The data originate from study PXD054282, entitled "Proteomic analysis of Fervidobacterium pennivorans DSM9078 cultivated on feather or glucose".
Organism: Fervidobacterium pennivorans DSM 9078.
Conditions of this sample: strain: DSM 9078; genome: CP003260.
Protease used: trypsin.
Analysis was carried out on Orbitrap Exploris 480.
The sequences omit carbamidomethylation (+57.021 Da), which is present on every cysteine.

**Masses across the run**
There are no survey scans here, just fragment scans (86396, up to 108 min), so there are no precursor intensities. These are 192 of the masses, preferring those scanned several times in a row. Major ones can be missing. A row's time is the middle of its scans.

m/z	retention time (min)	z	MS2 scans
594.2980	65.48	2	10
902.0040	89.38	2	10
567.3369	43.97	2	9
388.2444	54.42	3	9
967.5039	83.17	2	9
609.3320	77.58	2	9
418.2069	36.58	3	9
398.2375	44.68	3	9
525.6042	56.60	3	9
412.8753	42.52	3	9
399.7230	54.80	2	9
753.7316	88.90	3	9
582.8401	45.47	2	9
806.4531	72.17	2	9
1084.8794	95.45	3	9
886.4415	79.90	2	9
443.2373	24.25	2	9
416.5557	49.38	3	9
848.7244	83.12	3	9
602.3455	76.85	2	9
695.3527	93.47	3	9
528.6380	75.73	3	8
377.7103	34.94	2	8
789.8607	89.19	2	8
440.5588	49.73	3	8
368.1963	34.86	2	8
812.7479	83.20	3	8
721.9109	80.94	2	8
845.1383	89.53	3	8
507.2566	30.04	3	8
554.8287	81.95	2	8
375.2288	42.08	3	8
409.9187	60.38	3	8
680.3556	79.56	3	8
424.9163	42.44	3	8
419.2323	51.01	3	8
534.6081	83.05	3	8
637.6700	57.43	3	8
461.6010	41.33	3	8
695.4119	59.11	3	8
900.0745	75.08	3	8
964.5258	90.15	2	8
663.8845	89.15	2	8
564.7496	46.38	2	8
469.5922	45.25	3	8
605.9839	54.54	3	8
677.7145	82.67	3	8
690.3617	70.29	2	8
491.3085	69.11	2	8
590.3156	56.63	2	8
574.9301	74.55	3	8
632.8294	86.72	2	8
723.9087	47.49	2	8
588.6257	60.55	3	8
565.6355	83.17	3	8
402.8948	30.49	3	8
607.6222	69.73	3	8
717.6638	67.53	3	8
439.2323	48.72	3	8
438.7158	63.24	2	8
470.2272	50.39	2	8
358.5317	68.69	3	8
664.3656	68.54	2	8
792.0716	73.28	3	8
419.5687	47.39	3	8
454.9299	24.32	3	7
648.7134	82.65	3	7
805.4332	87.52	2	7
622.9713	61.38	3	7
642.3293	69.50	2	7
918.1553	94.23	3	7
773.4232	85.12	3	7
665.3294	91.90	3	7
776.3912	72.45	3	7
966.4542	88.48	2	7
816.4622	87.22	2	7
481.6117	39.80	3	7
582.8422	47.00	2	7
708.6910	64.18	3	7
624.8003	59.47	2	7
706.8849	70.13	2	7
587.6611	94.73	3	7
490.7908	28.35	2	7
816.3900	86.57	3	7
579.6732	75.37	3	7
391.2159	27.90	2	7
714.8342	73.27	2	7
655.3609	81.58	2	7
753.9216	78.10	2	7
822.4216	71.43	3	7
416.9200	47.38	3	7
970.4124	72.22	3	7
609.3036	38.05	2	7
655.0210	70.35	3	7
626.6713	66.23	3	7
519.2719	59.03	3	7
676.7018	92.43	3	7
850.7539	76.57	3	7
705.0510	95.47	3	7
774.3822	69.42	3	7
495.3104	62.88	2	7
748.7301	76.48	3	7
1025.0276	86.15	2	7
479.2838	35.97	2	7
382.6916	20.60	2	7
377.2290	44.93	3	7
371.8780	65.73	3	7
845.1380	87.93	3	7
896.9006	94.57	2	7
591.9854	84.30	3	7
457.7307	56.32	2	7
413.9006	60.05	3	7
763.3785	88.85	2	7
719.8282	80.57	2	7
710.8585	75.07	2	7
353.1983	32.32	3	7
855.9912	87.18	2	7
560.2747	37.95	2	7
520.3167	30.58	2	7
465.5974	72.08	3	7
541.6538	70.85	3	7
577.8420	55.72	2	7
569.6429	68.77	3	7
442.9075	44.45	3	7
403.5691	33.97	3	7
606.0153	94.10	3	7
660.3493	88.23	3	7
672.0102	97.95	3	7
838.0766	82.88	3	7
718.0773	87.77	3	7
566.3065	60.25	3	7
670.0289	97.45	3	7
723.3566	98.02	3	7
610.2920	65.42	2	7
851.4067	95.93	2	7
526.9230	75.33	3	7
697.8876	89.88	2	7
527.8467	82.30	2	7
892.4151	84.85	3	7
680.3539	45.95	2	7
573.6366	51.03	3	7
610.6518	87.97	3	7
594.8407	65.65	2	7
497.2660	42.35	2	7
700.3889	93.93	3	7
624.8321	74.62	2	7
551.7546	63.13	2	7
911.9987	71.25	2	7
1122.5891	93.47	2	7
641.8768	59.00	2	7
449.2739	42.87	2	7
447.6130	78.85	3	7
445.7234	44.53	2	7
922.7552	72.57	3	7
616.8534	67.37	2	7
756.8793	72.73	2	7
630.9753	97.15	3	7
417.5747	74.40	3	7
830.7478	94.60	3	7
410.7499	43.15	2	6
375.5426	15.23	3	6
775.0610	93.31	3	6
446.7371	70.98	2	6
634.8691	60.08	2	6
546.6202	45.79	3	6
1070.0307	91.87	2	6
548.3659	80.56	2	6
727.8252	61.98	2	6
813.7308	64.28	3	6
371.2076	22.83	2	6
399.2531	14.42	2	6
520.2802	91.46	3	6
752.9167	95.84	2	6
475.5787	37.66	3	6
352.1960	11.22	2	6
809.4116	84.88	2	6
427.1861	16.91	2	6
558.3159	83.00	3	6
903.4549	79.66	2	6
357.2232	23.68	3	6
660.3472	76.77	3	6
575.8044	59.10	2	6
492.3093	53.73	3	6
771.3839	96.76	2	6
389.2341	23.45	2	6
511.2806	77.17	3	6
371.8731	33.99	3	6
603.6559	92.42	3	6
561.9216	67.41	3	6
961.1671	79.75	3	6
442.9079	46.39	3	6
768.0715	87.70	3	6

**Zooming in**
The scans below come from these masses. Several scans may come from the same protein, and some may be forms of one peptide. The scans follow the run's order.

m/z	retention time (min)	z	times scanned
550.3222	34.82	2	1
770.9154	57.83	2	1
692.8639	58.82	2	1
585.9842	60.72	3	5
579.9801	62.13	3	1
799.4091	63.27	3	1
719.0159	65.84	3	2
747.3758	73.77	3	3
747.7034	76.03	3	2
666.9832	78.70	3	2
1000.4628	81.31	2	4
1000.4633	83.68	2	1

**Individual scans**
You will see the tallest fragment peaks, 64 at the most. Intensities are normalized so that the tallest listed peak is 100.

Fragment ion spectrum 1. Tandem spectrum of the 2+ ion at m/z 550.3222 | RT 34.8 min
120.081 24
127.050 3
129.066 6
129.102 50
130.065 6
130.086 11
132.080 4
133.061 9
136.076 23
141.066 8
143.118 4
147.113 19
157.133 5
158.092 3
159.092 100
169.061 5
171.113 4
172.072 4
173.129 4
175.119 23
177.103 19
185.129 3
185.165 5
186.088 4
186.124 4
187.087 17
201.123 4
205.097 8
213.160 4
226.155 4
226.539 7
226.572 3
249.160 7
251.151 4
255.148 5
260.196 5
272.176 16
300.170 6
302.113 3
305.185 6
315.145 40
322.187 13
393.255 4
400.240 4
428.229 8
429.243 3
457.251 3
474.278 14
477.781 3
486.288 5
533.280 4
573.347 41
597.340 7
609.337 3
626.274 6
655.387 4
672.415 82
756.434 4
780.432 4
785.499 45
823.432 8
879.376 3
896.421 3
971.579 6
Rank 1: GAWIVVNGKR - very high
From: 8-amino-7-ketopelargonate synthase (Ferpe_1636, H9UDV1)
Explained peaks: 175.119 is y1 | 474.278 is y4 | 573.347 is y5 | 672.415 is y6 | 785.499 is y7 | 393.255 is y7 2+ | 971.579 is y8 | 486.288 is y8 2+ | 129.066 is b2 | 315.145 is b3 | 428.229 is b4 | 158.092 is y1-NH3 | 457.251 is y4-NH3 | 655.387 is y6-NH3 | 477.781 is y8-NH3 2+ | 172.072 is internal NG | 185.165 is internal IV-CO | 186.124 is internal GK | 213.160 is internal IV | 272.176 is internal WI-CO | 300.170 is internal WI | 159.092 is imm. W

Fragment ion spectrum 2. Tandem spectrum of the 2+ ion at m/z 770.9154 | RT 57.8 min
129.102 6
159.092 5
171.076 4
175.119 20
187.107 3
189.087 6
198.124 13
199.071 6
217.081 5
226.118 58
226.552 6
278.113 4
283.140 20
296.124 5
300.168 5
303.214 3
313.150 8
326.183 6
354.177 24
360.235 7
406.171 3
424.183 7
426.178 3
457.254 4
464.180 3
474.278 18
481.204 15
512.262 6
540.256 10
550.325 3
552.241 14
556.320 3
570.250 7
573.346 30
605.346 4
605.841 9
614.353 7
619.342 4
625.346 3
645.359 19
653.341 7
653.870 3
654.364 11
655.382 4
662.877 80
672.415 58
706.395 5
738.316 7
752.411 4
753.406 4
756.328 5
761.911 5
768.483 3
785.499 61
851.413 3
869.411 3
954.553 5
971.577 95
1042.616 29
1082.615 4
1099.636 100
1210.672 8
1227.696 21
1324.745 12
Against scan 1, the neutral mass is about 441.19 Da heavier. The peaks in common include scan 1's y1, y4, y5, y6, y7 and y8. Moved by the same mass: scan 1's b2 to 570.250 (b6 here), b3 to 756.328 (b7 here), b4 to 869.411 (b8 here).
Rank 1: ESPQGAWIVVNGKR - very high
From: 8-amino-7-ketopelargonate synthase (Ferpe_1636, H9UDV1)
Explained peaks: 175.119 is y1 | 303.214 is y2 | 360.235 is y3 | 474.278 is y4 | 573.346 is y5 | 672.415 is y6 | 785.499 is y7 | 971.577 is y8 | 1042.616 is y9 | 1099.636 is y10 | 550.325 is y10 2+ | 1227.696 is y11 | 614.353 is y11 2+ | 1324.745 is y12 | 662.877 is y12 2+ | 706.395 is y13 2+ | 217.081 is b2 | 570.250 is b6 | 756.328 is b7 | 869.411 is b8 | 457.254 is y4-NH3 | 556.320 is y5-NH3 | 655.382 is y6-NH3 | 954.553 is y8-NH3 | 1082.615 is y10-NH3 | 1210.672 is y11-NH3 | 605.841 is y11-NH3 2+ | 654.364 is y12-NH3 2+ | 199.071 is b2-H2O | 296.124 is b3-H2O | 424.183 is b4-H2O | 481.204 is b5-H2O | 552.241 is b6-H2O | 738.316 is b7-H2O | 189.087 is a2 | 761.911 is precursor-H2O 2+ | 198.124 is internal PQ-CO | 226.118 is internal PQ | 283.140 is internal PQG | 300.168 is internal WI | 313.150 is internal SPQ | 354.177 is internal PQGA | 540.256 is internal PQGAW | 653.341 is internal PQGAWI | 159.092 is imm. W

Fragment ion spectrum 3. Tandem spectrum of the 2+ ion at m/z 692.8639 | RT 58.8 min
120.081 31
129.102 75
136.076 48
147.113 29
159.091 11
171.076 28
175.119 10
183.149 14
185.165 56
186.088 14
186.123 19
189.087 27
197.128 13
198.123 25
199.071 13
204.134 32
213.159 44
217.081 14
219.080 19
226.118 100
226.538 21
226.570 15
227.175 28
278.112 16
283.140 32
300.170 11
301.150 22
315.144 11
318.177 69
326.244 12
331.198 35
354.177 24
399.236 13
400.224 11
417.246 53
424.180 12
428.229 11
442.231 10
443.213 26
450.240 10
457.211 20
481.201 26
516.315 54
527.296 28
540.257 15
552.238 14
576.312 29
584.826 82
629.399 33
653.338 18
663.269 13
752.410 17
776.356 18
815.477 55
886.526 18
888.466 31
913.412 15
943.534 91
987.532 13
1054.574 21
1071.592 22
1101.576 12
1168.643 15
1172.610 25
Relative to scan 2, the neutral mass is about 156.10 Da lighter. Recurring here: scan 2's b2. Moved by the same mass: scan 2's y2 to 147.113 (y1 here), y3 to 204.134 (y2 here), y4 to 318.177 (y3 here), y5 to 417.246 (y4 here), y6 to 516.315 (y5 here).
Rank 1: ESPQGAWIVVNGK - very high
From: 8-amino-7-ketopelargonate synthase (Ferpe_1636, H9UDV1)
Explained peaks: 147.113 is y1 | 204.134 is y2 | 318.177 is y3 | 417.246 is y4 | 516.315 is y5 | 629.399 is y6 | 815.477 is y7 | 943.534 is y9 | 1071.592 is y10 | 1168.643 is y11 | 584.826 is y11 2+ | 217.081 is b2 | 129.102 is y1-H2O | 186.123 is y2-H2O | 301.150 is y3-NH3 | 399.236 is y4-H2O | 400.224 is y4-NH3 | 1054.574 is y10-NH3 | 576.312 is y11-NH3 2+ | 199.071 is b2-H2O | 424.180 is b4-H2O | 481.201 is b5-H2O | 552.238 is b6-H2O | 189.087 is a2 | 185.165 is internal IV-CO | 186.088 is internal QG | 198.123 is internal PQ-CO | 213.159 is internal IV | 226.118 is internal PQ | 283.140 is internal PQG | 300.170 is internal WI | 315.144 is internal GAW | 354.177 is internal PQGA | 428.229 is internal GAWI | 540.257 is internal PQGAW | 653.338 is internal PQGAWI | 159.091 is imm. W

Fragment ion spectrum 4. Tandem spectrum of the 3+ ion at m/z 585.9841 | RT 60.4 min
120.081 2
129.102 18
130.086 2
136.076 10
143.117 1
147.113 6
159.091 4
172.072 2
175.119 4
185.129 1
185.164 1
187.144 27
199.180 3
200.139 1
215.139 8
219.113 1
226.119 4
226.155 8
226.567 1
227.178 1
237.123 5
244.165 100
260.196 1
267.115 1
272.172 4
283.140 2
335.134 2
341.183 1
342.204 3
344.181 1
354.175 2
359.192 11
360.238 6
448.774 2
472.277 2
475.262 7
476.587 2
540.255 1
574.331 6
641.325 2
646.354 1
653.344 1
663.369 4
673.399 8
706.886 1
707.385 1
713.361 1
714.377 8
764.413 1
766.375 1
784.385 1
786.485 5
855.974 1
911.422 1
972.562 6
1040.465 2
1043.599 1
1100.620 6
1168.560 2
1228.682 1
Rank 1: TLESPQGAWIVVN(deam)GKR - very high
From: 8-amino-7-ketopelargonate synthase (Ferpe_1636, H9UDV1)
Explained peaks: 175.119 is y1 | 360.238 is y3 | 475.262 is y4 | 574.331 is y5 | 673.399 is y6 | 786.485 is y7 | 972.562 is y8 | 1043.599 is y9 | 1100.620 is y10 | 1228.682 is y11 | 663.369 is y12 2+ | 706.886 is y13 2+ | 215.139 is b2 | 344.181 is b3 | 784.385 is b8 | 766.375 is b8-H2O | 187.144 is a2 | 283.140 is internal PQG | 354.175 is internal PQGA | 540.255 is internal PQGAW | 653.344 is internal PQGAWI | 159.091 is imm. W | 707.385 is y13 2+ iso1

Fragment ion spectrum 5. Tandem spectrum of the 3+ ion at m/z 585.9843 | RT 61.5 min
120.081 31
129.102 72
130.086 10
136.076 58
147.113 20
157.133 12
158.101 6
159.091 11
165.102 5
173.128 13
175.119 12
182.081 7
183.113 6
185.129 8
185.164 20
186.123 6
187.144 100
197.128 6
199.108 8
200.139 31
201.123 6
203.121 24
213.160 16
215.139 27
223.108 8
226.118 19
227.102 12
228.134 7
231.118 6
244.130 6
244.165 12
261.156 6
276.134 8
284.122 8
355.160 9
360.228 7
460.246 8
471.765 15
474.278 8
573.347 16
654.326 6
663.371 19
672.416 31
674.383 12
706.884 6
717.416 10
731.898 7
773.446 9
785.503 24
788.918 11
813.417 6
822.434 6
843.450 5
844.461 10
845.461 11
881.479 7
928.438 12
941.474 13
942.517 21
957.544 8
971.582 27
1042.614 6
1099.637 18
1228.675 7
Same precursor as scan 4. A modification may sit on another residue here, which would move the fragments between the two sites. Shared peaks include scan 4's b2, y1, y11, y12 2+ and y13 2+.
Rank 1: TLESPQ(deam)GAWIVVNGKR - very high
From: 8-amino-7-ketopelargonate synthase (Ferpe_1636, H9UDV1)
Explained peaks: 175.119 is y1 | 474.278 is y4 | 573.347 is y5 | 672.416 is y6 | 785.503 is y7 | 971.582 is y8 | 1042.614 is y9 | 1099.637 is y10 | 1228.675 is y11 | 663.371 is y12 2+ | 706.884 is y13 2+ | 215.139 is b2 | 197.128 is b2-H2O | 187.144 is a2 | 284.122 is internal PQ(deam)G | 355.160 is internal PQ(deam)GA | 654.326 is internal PQ(deam)GAWI | 159.091 is imm. W

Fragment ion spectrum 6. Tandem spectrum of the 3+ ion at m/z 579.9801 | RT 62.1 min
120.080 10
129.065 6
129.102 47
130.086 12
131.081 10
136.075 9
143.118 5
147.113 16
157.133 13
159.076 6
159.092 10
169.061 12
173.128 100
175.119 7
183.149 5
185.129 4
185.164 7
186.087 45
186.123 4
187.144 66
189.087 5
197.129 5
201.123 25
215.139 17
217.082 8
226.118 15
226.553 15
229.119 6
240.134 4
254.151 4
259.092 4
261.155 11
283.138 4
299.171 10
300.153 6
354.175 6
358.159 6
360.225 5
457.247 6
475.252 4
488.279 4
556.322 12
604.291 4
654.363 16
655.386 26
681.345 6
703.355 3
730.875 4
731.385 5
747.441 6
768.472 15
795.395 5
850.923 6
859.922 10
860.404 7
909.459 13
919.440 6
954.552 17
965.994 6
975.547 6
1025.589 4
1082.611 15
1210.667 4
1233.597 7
Against scan 4, this peptide measures about 18.01 Da lighter. The peaks in common include that scan's b2 and y1. Shifted by that mass: scan 4's y4 to 457.247, y5 to 556.322, y6 to 655.386, y7 to 768.472, y8 to 954.552.
Rank 1: TLESPQGAWIVVN(-nh3)GKR - moderate
From: 8-amino-7-ketopelargonate synthase (Ferpe_1636, H9UDV1), if the peptide is right
Explained peaks: 175.119 is y1 | 457.247 is y4 | 556.322 is y5 | 655.386 is y6 | 768.472 is y7 | 954.552 is y8 | 1025.589 is y9 | 1082.611 is y10 | 1210.667 is y11 | 654.363 is y12 2+ | 215.139 is b2 | 197.129 is b2-H2O | 187.144 is a2 | 283.138 is internal PQG | 354.175 is internal PQGA | 159.092 is imm. W

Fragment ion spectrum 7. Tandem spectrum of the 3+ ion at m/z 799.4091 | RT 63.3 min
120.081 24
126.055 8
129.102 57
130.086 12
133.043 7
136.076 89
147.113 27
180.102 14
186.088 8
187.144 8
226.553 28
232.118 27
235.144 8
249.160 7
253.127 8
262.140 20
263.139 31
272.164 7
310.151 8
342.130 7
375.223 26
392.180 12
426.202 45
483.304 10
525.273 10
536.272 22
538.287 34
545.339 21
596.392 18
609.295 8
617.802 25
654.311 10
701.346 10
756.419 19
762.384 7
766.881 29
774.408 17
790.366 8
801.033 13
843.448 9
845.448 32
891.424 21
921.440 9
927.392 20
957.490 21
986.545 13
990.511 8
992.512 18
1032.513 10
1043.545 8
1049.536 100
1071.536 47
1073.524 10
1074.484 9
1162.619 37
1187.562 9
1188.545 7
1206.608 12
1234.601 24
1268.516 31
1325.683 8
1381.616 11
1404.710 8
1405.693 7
Rank 1: RVLNLCSNNYLGFANDERLK - very high
From: 8-amino-7-ketopelargonate synthase (Ferpe_1636, H9UDV1)
Explained peaks: 147.113 is y1 | 545.339 is y4 | 774.408 is y6 | 845.448 is y7 | 992.512 is y8 | 1049.536 is y9 | 525.273 is y9 2+ | 1162.619 is y10 | 1325.683 is y11 | 483.304 is b4 | 596.392 is b5 | 756.419 is b6 | 843.448 is b7 | 957.490 is b8 | 1071.536 is b9 | 536.272 is b9 2+ | 1234.601 is b10 | 617.802 is b10 2+ | 1404.710 is b12 | 129.102 is y1-H2O | 130.086 is y1-NH3 | 1032.513 is y9-NH3 | 120.081 is b2-NH3 2+ | 609.295 is b10-NH3 2+ | 1043.545 is a9 | 1206.608 is a10 | 186.088 is internal AN | 133.043 is imm. C(cam) | 136.076 is imm. Y

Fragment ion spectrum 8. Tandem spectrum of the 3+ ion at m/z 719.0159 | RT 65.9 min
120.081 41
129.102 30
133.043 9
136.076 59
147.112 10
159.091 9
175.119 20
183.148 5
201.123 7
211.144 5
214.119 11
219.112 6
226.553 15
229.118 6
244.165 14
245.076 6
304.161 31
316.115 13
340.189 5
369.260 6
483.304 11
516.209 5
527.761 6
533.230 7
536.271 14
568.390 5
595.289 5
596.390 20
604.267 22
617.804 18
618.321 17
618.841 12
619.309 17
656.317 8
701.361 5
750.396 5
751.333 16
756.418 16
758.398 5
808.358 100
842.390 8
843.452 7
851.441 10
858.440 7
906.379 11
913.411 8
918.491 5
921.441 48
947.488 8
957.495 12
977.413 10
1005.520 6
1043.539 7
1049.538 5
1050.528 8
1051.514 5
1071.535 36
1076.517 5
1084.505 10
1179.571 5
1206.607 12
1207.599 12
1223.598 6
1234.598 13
Against scan 7, this peptide measures about 241.18 Da lighter. The peaks in common include that scan's b5, b6, b7, b8, b9, b9 2+, b10 and b10 2+. Shifted by that mass: that scan's y4 to 304.161 (y2 here), y6 to 533.230 (y4 here), y7 to 604.267 (y5 here), y8 to 751.333 (y6 here), y9 to 808.358 (y7 here).
Rank 1: RVLNLCSNNYLGFANDER - very high
From: 8-amino-7-ketopelargonate synthase (Ferpe_1636, H9UDV1)
Explained peaks: 175.119 is y1 | 304.161 is y2 | 533.230 is y4 | 604.267 is y5 | 751.333 is y6 | 808.358 is y7 | 921.441 is y8 | 1084.505 is y9 | 369.260 is b3 | 483.304 is b4 | 596.390 is b5 | 756.418 is b6 | 843.452 is b7 | 957.495 is b8 | 1071.535 is b9 | 536.271 is b9 2+ | 1234.598 is b10 | 617.804 is b10 2+ | 516.209 is y4-NH3 | 120.081 is b2-NH3 2+ | 527.761 is b9-NH3 2+ | 568.390 is a5 | 1043.539 is a9 | 1206.607 is a10 | 219.112 is internal FA | 245.076 is internal DE | 133.043 is imm. C(cam) | 136.076 is imm. Y

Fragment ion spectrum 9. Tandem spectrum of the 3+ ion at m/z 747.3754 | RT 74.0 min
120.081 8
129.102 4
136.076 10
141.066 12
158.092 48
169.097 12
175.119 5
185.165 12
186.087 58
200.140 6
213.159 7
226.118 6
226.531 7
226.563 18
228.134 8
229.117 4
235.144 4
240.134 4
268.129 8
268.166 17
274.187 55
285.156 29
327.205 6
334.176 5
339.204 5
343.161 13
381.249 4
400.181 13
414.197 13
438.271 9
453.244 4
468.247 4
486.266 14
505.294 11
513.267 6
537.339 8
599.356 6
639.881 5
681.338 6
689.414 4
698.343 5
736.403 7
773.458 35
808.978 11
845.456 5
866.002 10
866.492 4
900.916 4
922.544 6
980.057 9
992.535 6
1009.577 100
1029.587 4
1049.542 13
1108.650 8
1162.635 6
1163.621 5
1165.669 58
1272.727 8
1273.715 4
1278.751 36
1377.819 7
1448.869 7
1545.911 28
Against scan 7, this peptide measures about 156.10 Da lighter. Shared peaks include that scan's y7, y9 and y10. Moved by the same mass: that scan's b4 to 327.205 (b3 here).
Rank 1: VLNLCSNNYLGFANDERLK - high
From: 8-amino-7-ketopelargonate synthase (Ferpe_1636, H9UDV1)
Explained peaks: 845.456 is y7 | 992.535 is y8 | 1049.542 is y9 | 1162.635 is y10 | 900.916 is y15 2+ | 213.159 is b2 | 327.205 is b3 | 129.102 is y1-H2O | 200.140 is y3-NH3 2+ | 185.165 is a2 | 120.081 is imm. F | 136.076 is imm. Y

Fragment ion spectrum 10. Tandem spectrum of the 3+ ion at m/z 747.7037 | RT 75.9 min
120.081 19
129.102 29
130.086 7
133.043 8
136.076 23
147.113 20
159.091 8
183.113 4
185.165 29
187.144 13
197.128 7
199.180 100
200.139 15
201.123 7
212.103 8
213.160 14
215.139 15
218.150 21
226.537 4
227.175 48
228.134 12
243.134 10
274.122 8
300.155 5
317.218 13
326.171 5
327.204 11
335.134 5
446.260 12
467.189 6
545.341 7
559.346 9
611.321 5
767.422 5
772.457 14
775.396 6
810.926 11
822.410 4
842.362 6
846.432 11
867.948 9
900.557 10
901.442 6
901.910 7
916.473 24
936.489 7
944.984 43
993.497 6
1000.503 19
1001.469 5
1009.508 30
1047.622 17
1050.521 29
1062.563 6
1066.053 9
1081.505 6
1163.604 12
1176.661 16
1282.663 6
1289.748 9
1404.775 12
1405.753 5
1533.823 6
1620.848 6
Relative to scan 9, this peptide measures about 0.98 Da heavier. Recurring here: scan 9's b2 and b3. Moved by the same mass: scan 9's y7 to 846.432, y8 to 993.497, y9 to 1050.521, y10 to 1163.604.
Rank 1: VLNLCSNNYLGFAN(deam)DERLK - high
From: 8-amino-7-ketopelargonate synthase (Ferpe_1636, H9UDV1)
Explained peaks: 147.113 is y1 | 545.341 is y4 | 775.396 is y6 | 846.432 is y7 | 993.497 is y8 | 1050.521 is y9 | 1163.604 is y10 | 213.160 is b2 | 327.204 is b3 | 129.102 is y1-H2O | 130.086 is y1-NH3 | 200.139 is y3-NH3 2+ | 185.165 is a2 | 120.081 is imm. F | 133.043 is imm. C(cam) | 136.076 is imm. Y

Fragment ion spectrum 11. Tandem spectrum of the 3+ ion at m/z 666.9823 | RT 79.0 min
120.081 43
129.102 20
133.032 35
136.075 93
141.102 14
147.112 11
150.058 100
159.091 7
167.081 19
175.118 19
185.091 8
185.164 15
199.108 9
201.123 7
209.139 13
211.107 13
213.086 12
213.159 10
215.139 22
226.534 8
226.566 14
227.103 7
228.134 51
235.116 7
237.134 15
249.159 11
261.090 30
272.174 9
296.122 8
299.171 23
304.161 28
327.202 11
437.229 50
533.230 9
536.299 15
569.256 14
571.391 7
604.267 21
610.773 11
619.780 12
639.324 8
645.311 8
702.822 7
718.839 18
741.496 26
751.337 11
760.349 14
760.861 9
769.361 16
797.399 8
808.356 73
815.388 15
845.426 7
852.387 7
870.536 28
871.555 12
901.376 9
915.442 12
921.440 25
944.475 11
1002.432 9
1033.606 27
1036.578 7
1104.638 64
Compared with scan 8, this peptide measures about 156.10 Da lighter. Recurring here: that scan's y1, y2, y4, y5, y6, y7 and y8. Moved by the same mass: that scan's b3 to 213.159 (b2 here), b4 to 327.202 (b3 here), b9 to 915.442 (b8 here).
Rank 1: VLNLCSNNYLGFANDER - very high
From: 8-amino-7-ketopelargonate synthase (Ferpe_1636, H9UDV1)
Explained peaks: 175.118 is y1 | 304.161 is y2 | 533.230 is y4 | 604.267 is y5 | 751.337 is y6 | 808.356 is y7 | 921.440 is y8 | 213.159 is b2 | 327.202 is b3 | 915.442 is b8 | 185.164 is a2 | 120.081 is imm. F | 136.075 is imm. Y
Apparently also in the isolation window: VQAYEGIVIAIR (2+, m/z 666.39): 228.134 is b2 | 299.171 is b3 | 571.391 is y5 | 741.496 is y7 | 870.536 is y8 | 1033.606 is y9 | 1104.638 is y10

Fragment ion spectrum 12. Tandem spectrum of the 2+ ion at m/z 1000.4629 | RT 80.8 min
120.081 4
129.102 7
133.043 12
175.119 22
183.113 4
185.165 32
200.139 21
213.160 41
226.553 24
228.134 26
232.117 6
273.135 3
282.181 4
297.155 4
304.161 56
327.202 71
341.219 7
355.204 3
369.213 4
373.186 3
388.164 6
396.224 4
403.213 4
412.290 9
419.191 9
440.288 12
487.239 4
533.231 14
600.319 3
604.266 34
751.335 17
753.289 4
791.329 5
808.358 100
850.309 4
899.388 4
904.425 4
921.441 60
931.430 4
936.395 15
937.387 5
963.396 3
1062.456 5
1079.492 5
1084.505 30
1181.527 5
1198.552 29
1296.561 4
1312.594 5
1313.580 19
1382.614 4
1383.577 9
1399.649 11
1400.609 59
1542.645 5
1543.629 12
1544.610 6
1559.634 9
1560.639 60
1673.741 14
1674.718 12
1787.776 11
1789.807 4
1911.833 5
Against scan 11, this peptide measures about 0.99 Da heavier. Shared peaks include that scan's b3, y1, y2, y4, y5, y6, y7 and y8.
Rank 1: VLNLCSN(deam)NYLGFANDER - very high
From: 8-amino-7-ketopelargonate synthase (Ferpe_1636, H9UDV1)
Explained peaks: 175.119 is y1 | 304.161 is y2 | 419.191 is y3 | 533.231 is y4 | 604.266 is y5 | 751.335 is y6 | 808.358 is y7 | 921.441 is y8 | 1084.505 is y9 | 1198.552 is y10 | 1313.580 is y11 | 1400.609 is y12 | 1560.639 is y13 | 1673.741 is y14 | 1787.776 is y15 | 213.160 is b2 | 327.202 is b3 | 440.288 is b4 | 600.319 is b5 | 1079.492 is b9 | 791.329 is y7-NH3 | 904.425 is y8-NH3 | 1181.527 is y10-NH3 | 1296.561 is y11-NH3 | 1382.614 is y12-H2O | 1383.577 is y12-NH3 | 1542.645 is y13-H2O | 1543.629 is y13-NH3 | 899.388 is b8-NH3 | 1062.456 is b9-NH3 | 185.165 is a2 | 412.290 is a4 | 200.139 is internal LN-CO | 228.134 is internal LN | 341.219 is internal LNL | 388.164 is internal NLC | 120.081 is imm. F | 133.043 is imm. C(cam)

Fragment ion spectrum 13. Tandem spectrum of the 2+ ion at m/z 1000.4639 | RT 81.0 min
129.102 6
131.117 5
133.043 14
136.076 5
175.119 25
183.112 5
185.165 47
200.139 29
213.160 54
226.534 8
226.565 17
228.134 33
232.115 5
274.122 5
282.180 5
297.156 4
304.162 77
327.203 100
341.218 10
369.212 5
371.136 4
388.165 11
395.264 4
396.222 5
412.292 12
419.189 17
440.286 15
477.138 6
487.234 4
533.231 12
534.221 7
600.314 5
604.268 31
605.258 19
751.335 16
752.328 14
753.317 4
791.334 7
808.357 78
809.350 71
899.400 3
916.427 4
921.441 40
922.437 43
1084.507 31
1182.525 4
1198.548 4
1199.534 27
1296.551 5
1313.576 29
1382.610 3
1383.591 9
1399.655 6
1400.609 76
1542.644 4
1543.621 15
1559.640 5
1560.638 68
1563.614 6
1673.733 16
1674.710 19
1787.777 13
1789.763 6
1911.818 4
The same precursor as scan 12 and at about the same time. A modification may sit on another residue here, which would move the fragments between the two sites. Recurring here: that scan's y7, y8, y9, y11, y12, y13, y14 and y15.
Rank 1: VLNLCSNN(deam)YLGFANDER - high; VLNLCSN(deam)NYLGFANDER - very low
From: 8-amino-7-ketopelargonate synthase (Ferpe_1636, H9UDV1)
Explained peaks, taking the likeliest candidate: 175.119 is y1 | 304.162 is y2 | 419.189 is y3 | 533.231 is y4 | 604.268 is y5 | 751.335 is y6 | 808.357 is y7 | 921.441 is y8 | 1084.507 is y9 | 1199.534 is y10 | 1313.576 is y11 | 1400.609 is y12 | 1560.638 is y13 | 1673.733 is y14 | 1787.777 is y15 | 213.160 is b2 | 327.203 is b3 | 440.286 is b4 | 600.314 is b5 | 916.427 is b8 | 791.334 is y7-NH3 | 1296.551 is y11-NH3 | 1383.591 is y12-NH3 | 1543.621 is y13-NH3 | 899.400 is b8-NH3 | 185.165 is a2 | 412.292 is a4 | 200.139 is internal LN-CO | 228.134 is internal LN | 274.122 is internal LC | 341.218 is internal LNL | 388.165 is internal NLC | 477.138 is internal CSNN(deam) | 133.043 is imm. C(cam) | 136.076 is imm. Y | 922.437 is y8 iso1

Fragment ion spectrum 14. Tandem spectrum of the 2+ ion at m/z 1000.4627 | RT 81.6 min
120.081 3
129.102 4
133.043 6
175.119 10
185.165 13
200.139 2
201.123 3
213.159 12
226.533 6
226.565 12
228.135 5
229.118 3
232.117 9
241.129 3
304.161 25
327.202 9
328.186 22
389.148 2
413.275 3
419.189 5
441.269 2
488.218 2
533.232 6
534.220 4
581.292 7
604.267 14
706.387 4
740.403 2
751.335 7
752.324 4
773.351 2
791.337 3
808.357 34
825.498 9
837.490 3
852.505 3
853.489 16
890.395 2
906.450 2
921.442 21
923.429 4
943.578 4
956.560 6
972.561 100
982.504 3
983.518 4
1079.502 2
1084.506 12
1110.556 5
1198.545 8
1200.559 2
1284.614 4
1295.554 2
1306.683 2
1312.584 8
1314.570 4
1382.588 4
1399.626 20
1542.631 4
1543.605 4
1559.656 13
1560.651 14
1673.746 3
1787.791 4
The same precursor as scan 12. A modification may sit on another residue here, which would move the fragments between the two sites. Recurring here: that scan's y3, y4, y5, y6, y7, y8, y9 and y10.
Rank 1: VLN(deam)LCSNNYLGFANDER - high
From: 8-amino-7-ketopelargonate synthase (Ferpe_1636, H9UDV1)
Explained peaks: 175.119 is y1 | 304.161 is y2 | 419.189 is y3 | 533.232 is y4 | 604.267 is y5 | 751.335 is y6 | 808.357 is y7 | 921.442 is y8 | 1084.506 is y9 | 1198.545 is y10 | 1312.584 is y11 | 1399.626 is y12 | 1559.656 is y13 | 213.159 is b2 | 328.186 is b3 | 441.269 is b4 | 791.337 is y7-NH3 | 1295.554 is y11-NH3 | 1382.588 is y12-NH3 | 1542.631 is y13-NH3 | 185.165 is a2 | 413.275 is a4 | 201.123 is internal LN(deam)-CO | 229.118 is internal LN(deam) | 389.148 is internal N(deam)LC | 120.081 is imm. F | 133.043 is imm. C(cam) | 1560.651 is y13 iso1

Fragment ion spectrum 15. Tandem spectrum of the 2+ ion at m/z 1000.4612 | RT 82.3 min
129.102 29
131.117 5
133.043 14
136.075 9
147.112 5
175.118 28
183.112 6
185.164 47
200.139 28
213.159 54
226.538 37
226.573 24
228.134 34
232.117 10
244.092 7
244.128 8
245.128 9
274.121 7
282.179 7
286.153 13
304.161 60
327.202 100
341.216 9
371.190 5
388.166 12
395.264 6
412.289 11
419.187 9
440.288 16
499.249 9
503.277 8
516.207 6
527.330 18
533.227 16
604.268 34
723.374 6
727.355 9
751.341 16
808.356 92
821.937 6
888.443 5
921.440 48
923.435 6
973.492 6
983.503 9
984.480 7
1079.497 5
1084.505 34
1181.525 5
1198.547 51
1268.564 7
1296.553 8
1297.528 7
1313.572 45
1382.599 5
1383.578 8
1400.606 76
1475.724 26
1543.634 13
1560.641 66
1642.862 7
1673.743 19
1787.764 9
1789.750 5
Same precursor as scan 14. A modification may sit on another residue here, which would move the fragments between the two sites. Shared peaks include that scan's y3, y4, y5, y6, y7, y8, y9 and y10.
Rank 1: VLNLCSN(deam)NYLGFANDER - very high
From: 8-amino-7-ketopelargonate synthase (Ferpe_1636, H9UDV1)
Explained peaks: 175.118 is y1 | 304.161 is y2 | 419.187 is y3 | 533.227 is y4 | 604.268 is y5 | 751.341 is y6 | 808.356 is y7 | 921.440 is y8 | 1084.505 is y9 | 1198.547 is y10 | 1313.572 is y11 | 1400.606 is y12 | 1560.641 is y13 | 1787.764 is y15 | 213.159 is b2 | 327.202 is b3 | 440.288 is b4 | 286.153 is y2-H2O | 516.207 is y4-NH3 | 1181.525 is y10-NH3 | 1296.553 is y11-NH3 | 1382.599 is y12-H2O | 1383.578 is y12-NH3 | 185.164 is a2 | 412.289 is a4 | 200.139 is internal LN-CO | 228.134 is internal LN | 274.121 is internal LC | 341.216 is internal LNL | 388.166 is internal NLC | 133.043 is imm. C(cam) | 136.075 is imm. Y

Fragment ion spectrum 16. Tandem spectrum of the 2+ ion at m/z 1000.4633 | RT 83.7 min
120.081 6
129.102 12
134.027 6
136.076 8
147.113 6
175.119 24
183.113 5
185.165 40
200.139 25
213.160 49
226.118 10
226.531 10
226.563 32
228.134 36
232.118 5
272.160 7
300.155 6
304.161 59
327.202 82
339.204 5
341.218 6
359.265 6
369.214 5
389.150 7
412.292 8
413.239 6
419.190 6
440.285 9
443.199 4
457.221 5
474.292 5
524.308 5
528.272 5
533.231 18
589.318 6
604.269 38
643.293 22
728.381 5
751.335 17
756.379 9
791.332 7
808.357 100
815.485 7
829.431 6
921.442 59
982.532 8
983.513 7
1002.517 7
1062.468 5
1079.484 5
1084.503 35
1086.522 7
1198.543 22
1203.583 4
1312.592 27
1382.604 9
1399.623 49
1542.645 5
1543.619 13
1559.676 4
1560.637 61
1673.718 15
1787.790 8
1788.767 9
Rank 1: VLNLCSN(deam)NYLGFANDER - very low
From: 8-amino-7-ketopelargonate synthase (Ferpe_1636, H9UDV1), if the peptide is right
Explained peaks: 175.119 is y1 | 304.161 is y2 | 419.190 is y3 | 533.231 is y4 | 604.269 is y5 | 751.335 is y6 | 808.357 is y7 | 921.442 is y8 | 1084.503 is y9 | 1198.543 is y10 | 1560.637 is y13 | 1673.718 is y14 | 213.160 is b2 | 327.202 is b3 | 440.285 is b4 | 1079.484 is b9 | 791.332 is y7-NH3 | 1382.604 is y12-H2O | 1543.619 is y13-NH3 | 185.165 is a2 | 412.292 is a4 | 200.139 is internal LN-CO | 228.134 is internal LN | 341.218 is internal LNL | 120.081 is imm. F | 136.076 is imm. Y

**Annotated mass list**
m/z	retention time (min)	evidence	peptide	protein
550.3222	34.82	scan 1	GAWIVVNGKR	8-amino-7-ketopelargonate synthase (H9UDV1)
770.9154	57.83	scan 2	ESPQGAWIVVNGKR	8-amino-7-ketopelargonate synthase (H9UDV1)
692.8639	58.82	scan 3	ESPQGAWIVVNGK	8-amino-7-ketopelargonate synthase (H9UDV1)
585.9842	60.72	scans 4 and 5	TLESPQGAWIVVN(deam)GKR	8-amino-7-ketopelargonate synthase (H9UDV1)
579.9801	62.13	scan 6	TLESPQGAWIVVN(-nh3)GKR (uncertain)	8-amino-7-ketopelargonate synthase (H9UDV1), if the peptide is right
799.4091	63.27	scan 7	RVLNLCSNNYLGFANDERLK	8-amino-7-ketopelargonate synthase (H9UDV1)
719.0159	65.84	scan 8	RVLNLCSNNYLGFANDER	8-amino-7-ketopelargonate synthase (H9UDV1)
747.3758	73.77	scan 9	VLNLCSNNYLGFANDERLK	8-amino-7-ketopelargonate synthase (H9UDV1)
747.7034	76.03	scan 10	VLNLCSNNYLGFAN(deam)DERLK	8-amino-7-ketopelargonate synthase (H9UDV1)
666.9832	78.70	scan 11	VLNLCSNNYLGFANDER	8-amino-7-ketopelargonate synthase (H9UDV1)
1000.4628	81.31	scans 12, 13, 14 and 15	VLNLCSN(deam)NYLGFANDER	8-amino-7-ketopelargonate synthase (H9UDV1)
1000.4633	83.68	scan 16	VLNLCSN(deam)NYLGFANDER (only a guess)	8-amino-7-ketopelargonate synthase (H9UDV1), if the peptide is right

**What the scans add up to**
- Scans 1, 2, 3, 4, 5, 7, 8, 9, 10, 11, 12, 13, 14 and 15: 8 peptides of 8-amino-7-ketopelargonate synthase (Ferpe_1636, H9UDV1). These scans cover residues 25-59 of its 395 residues. Scans 6 and 16 may belong here too.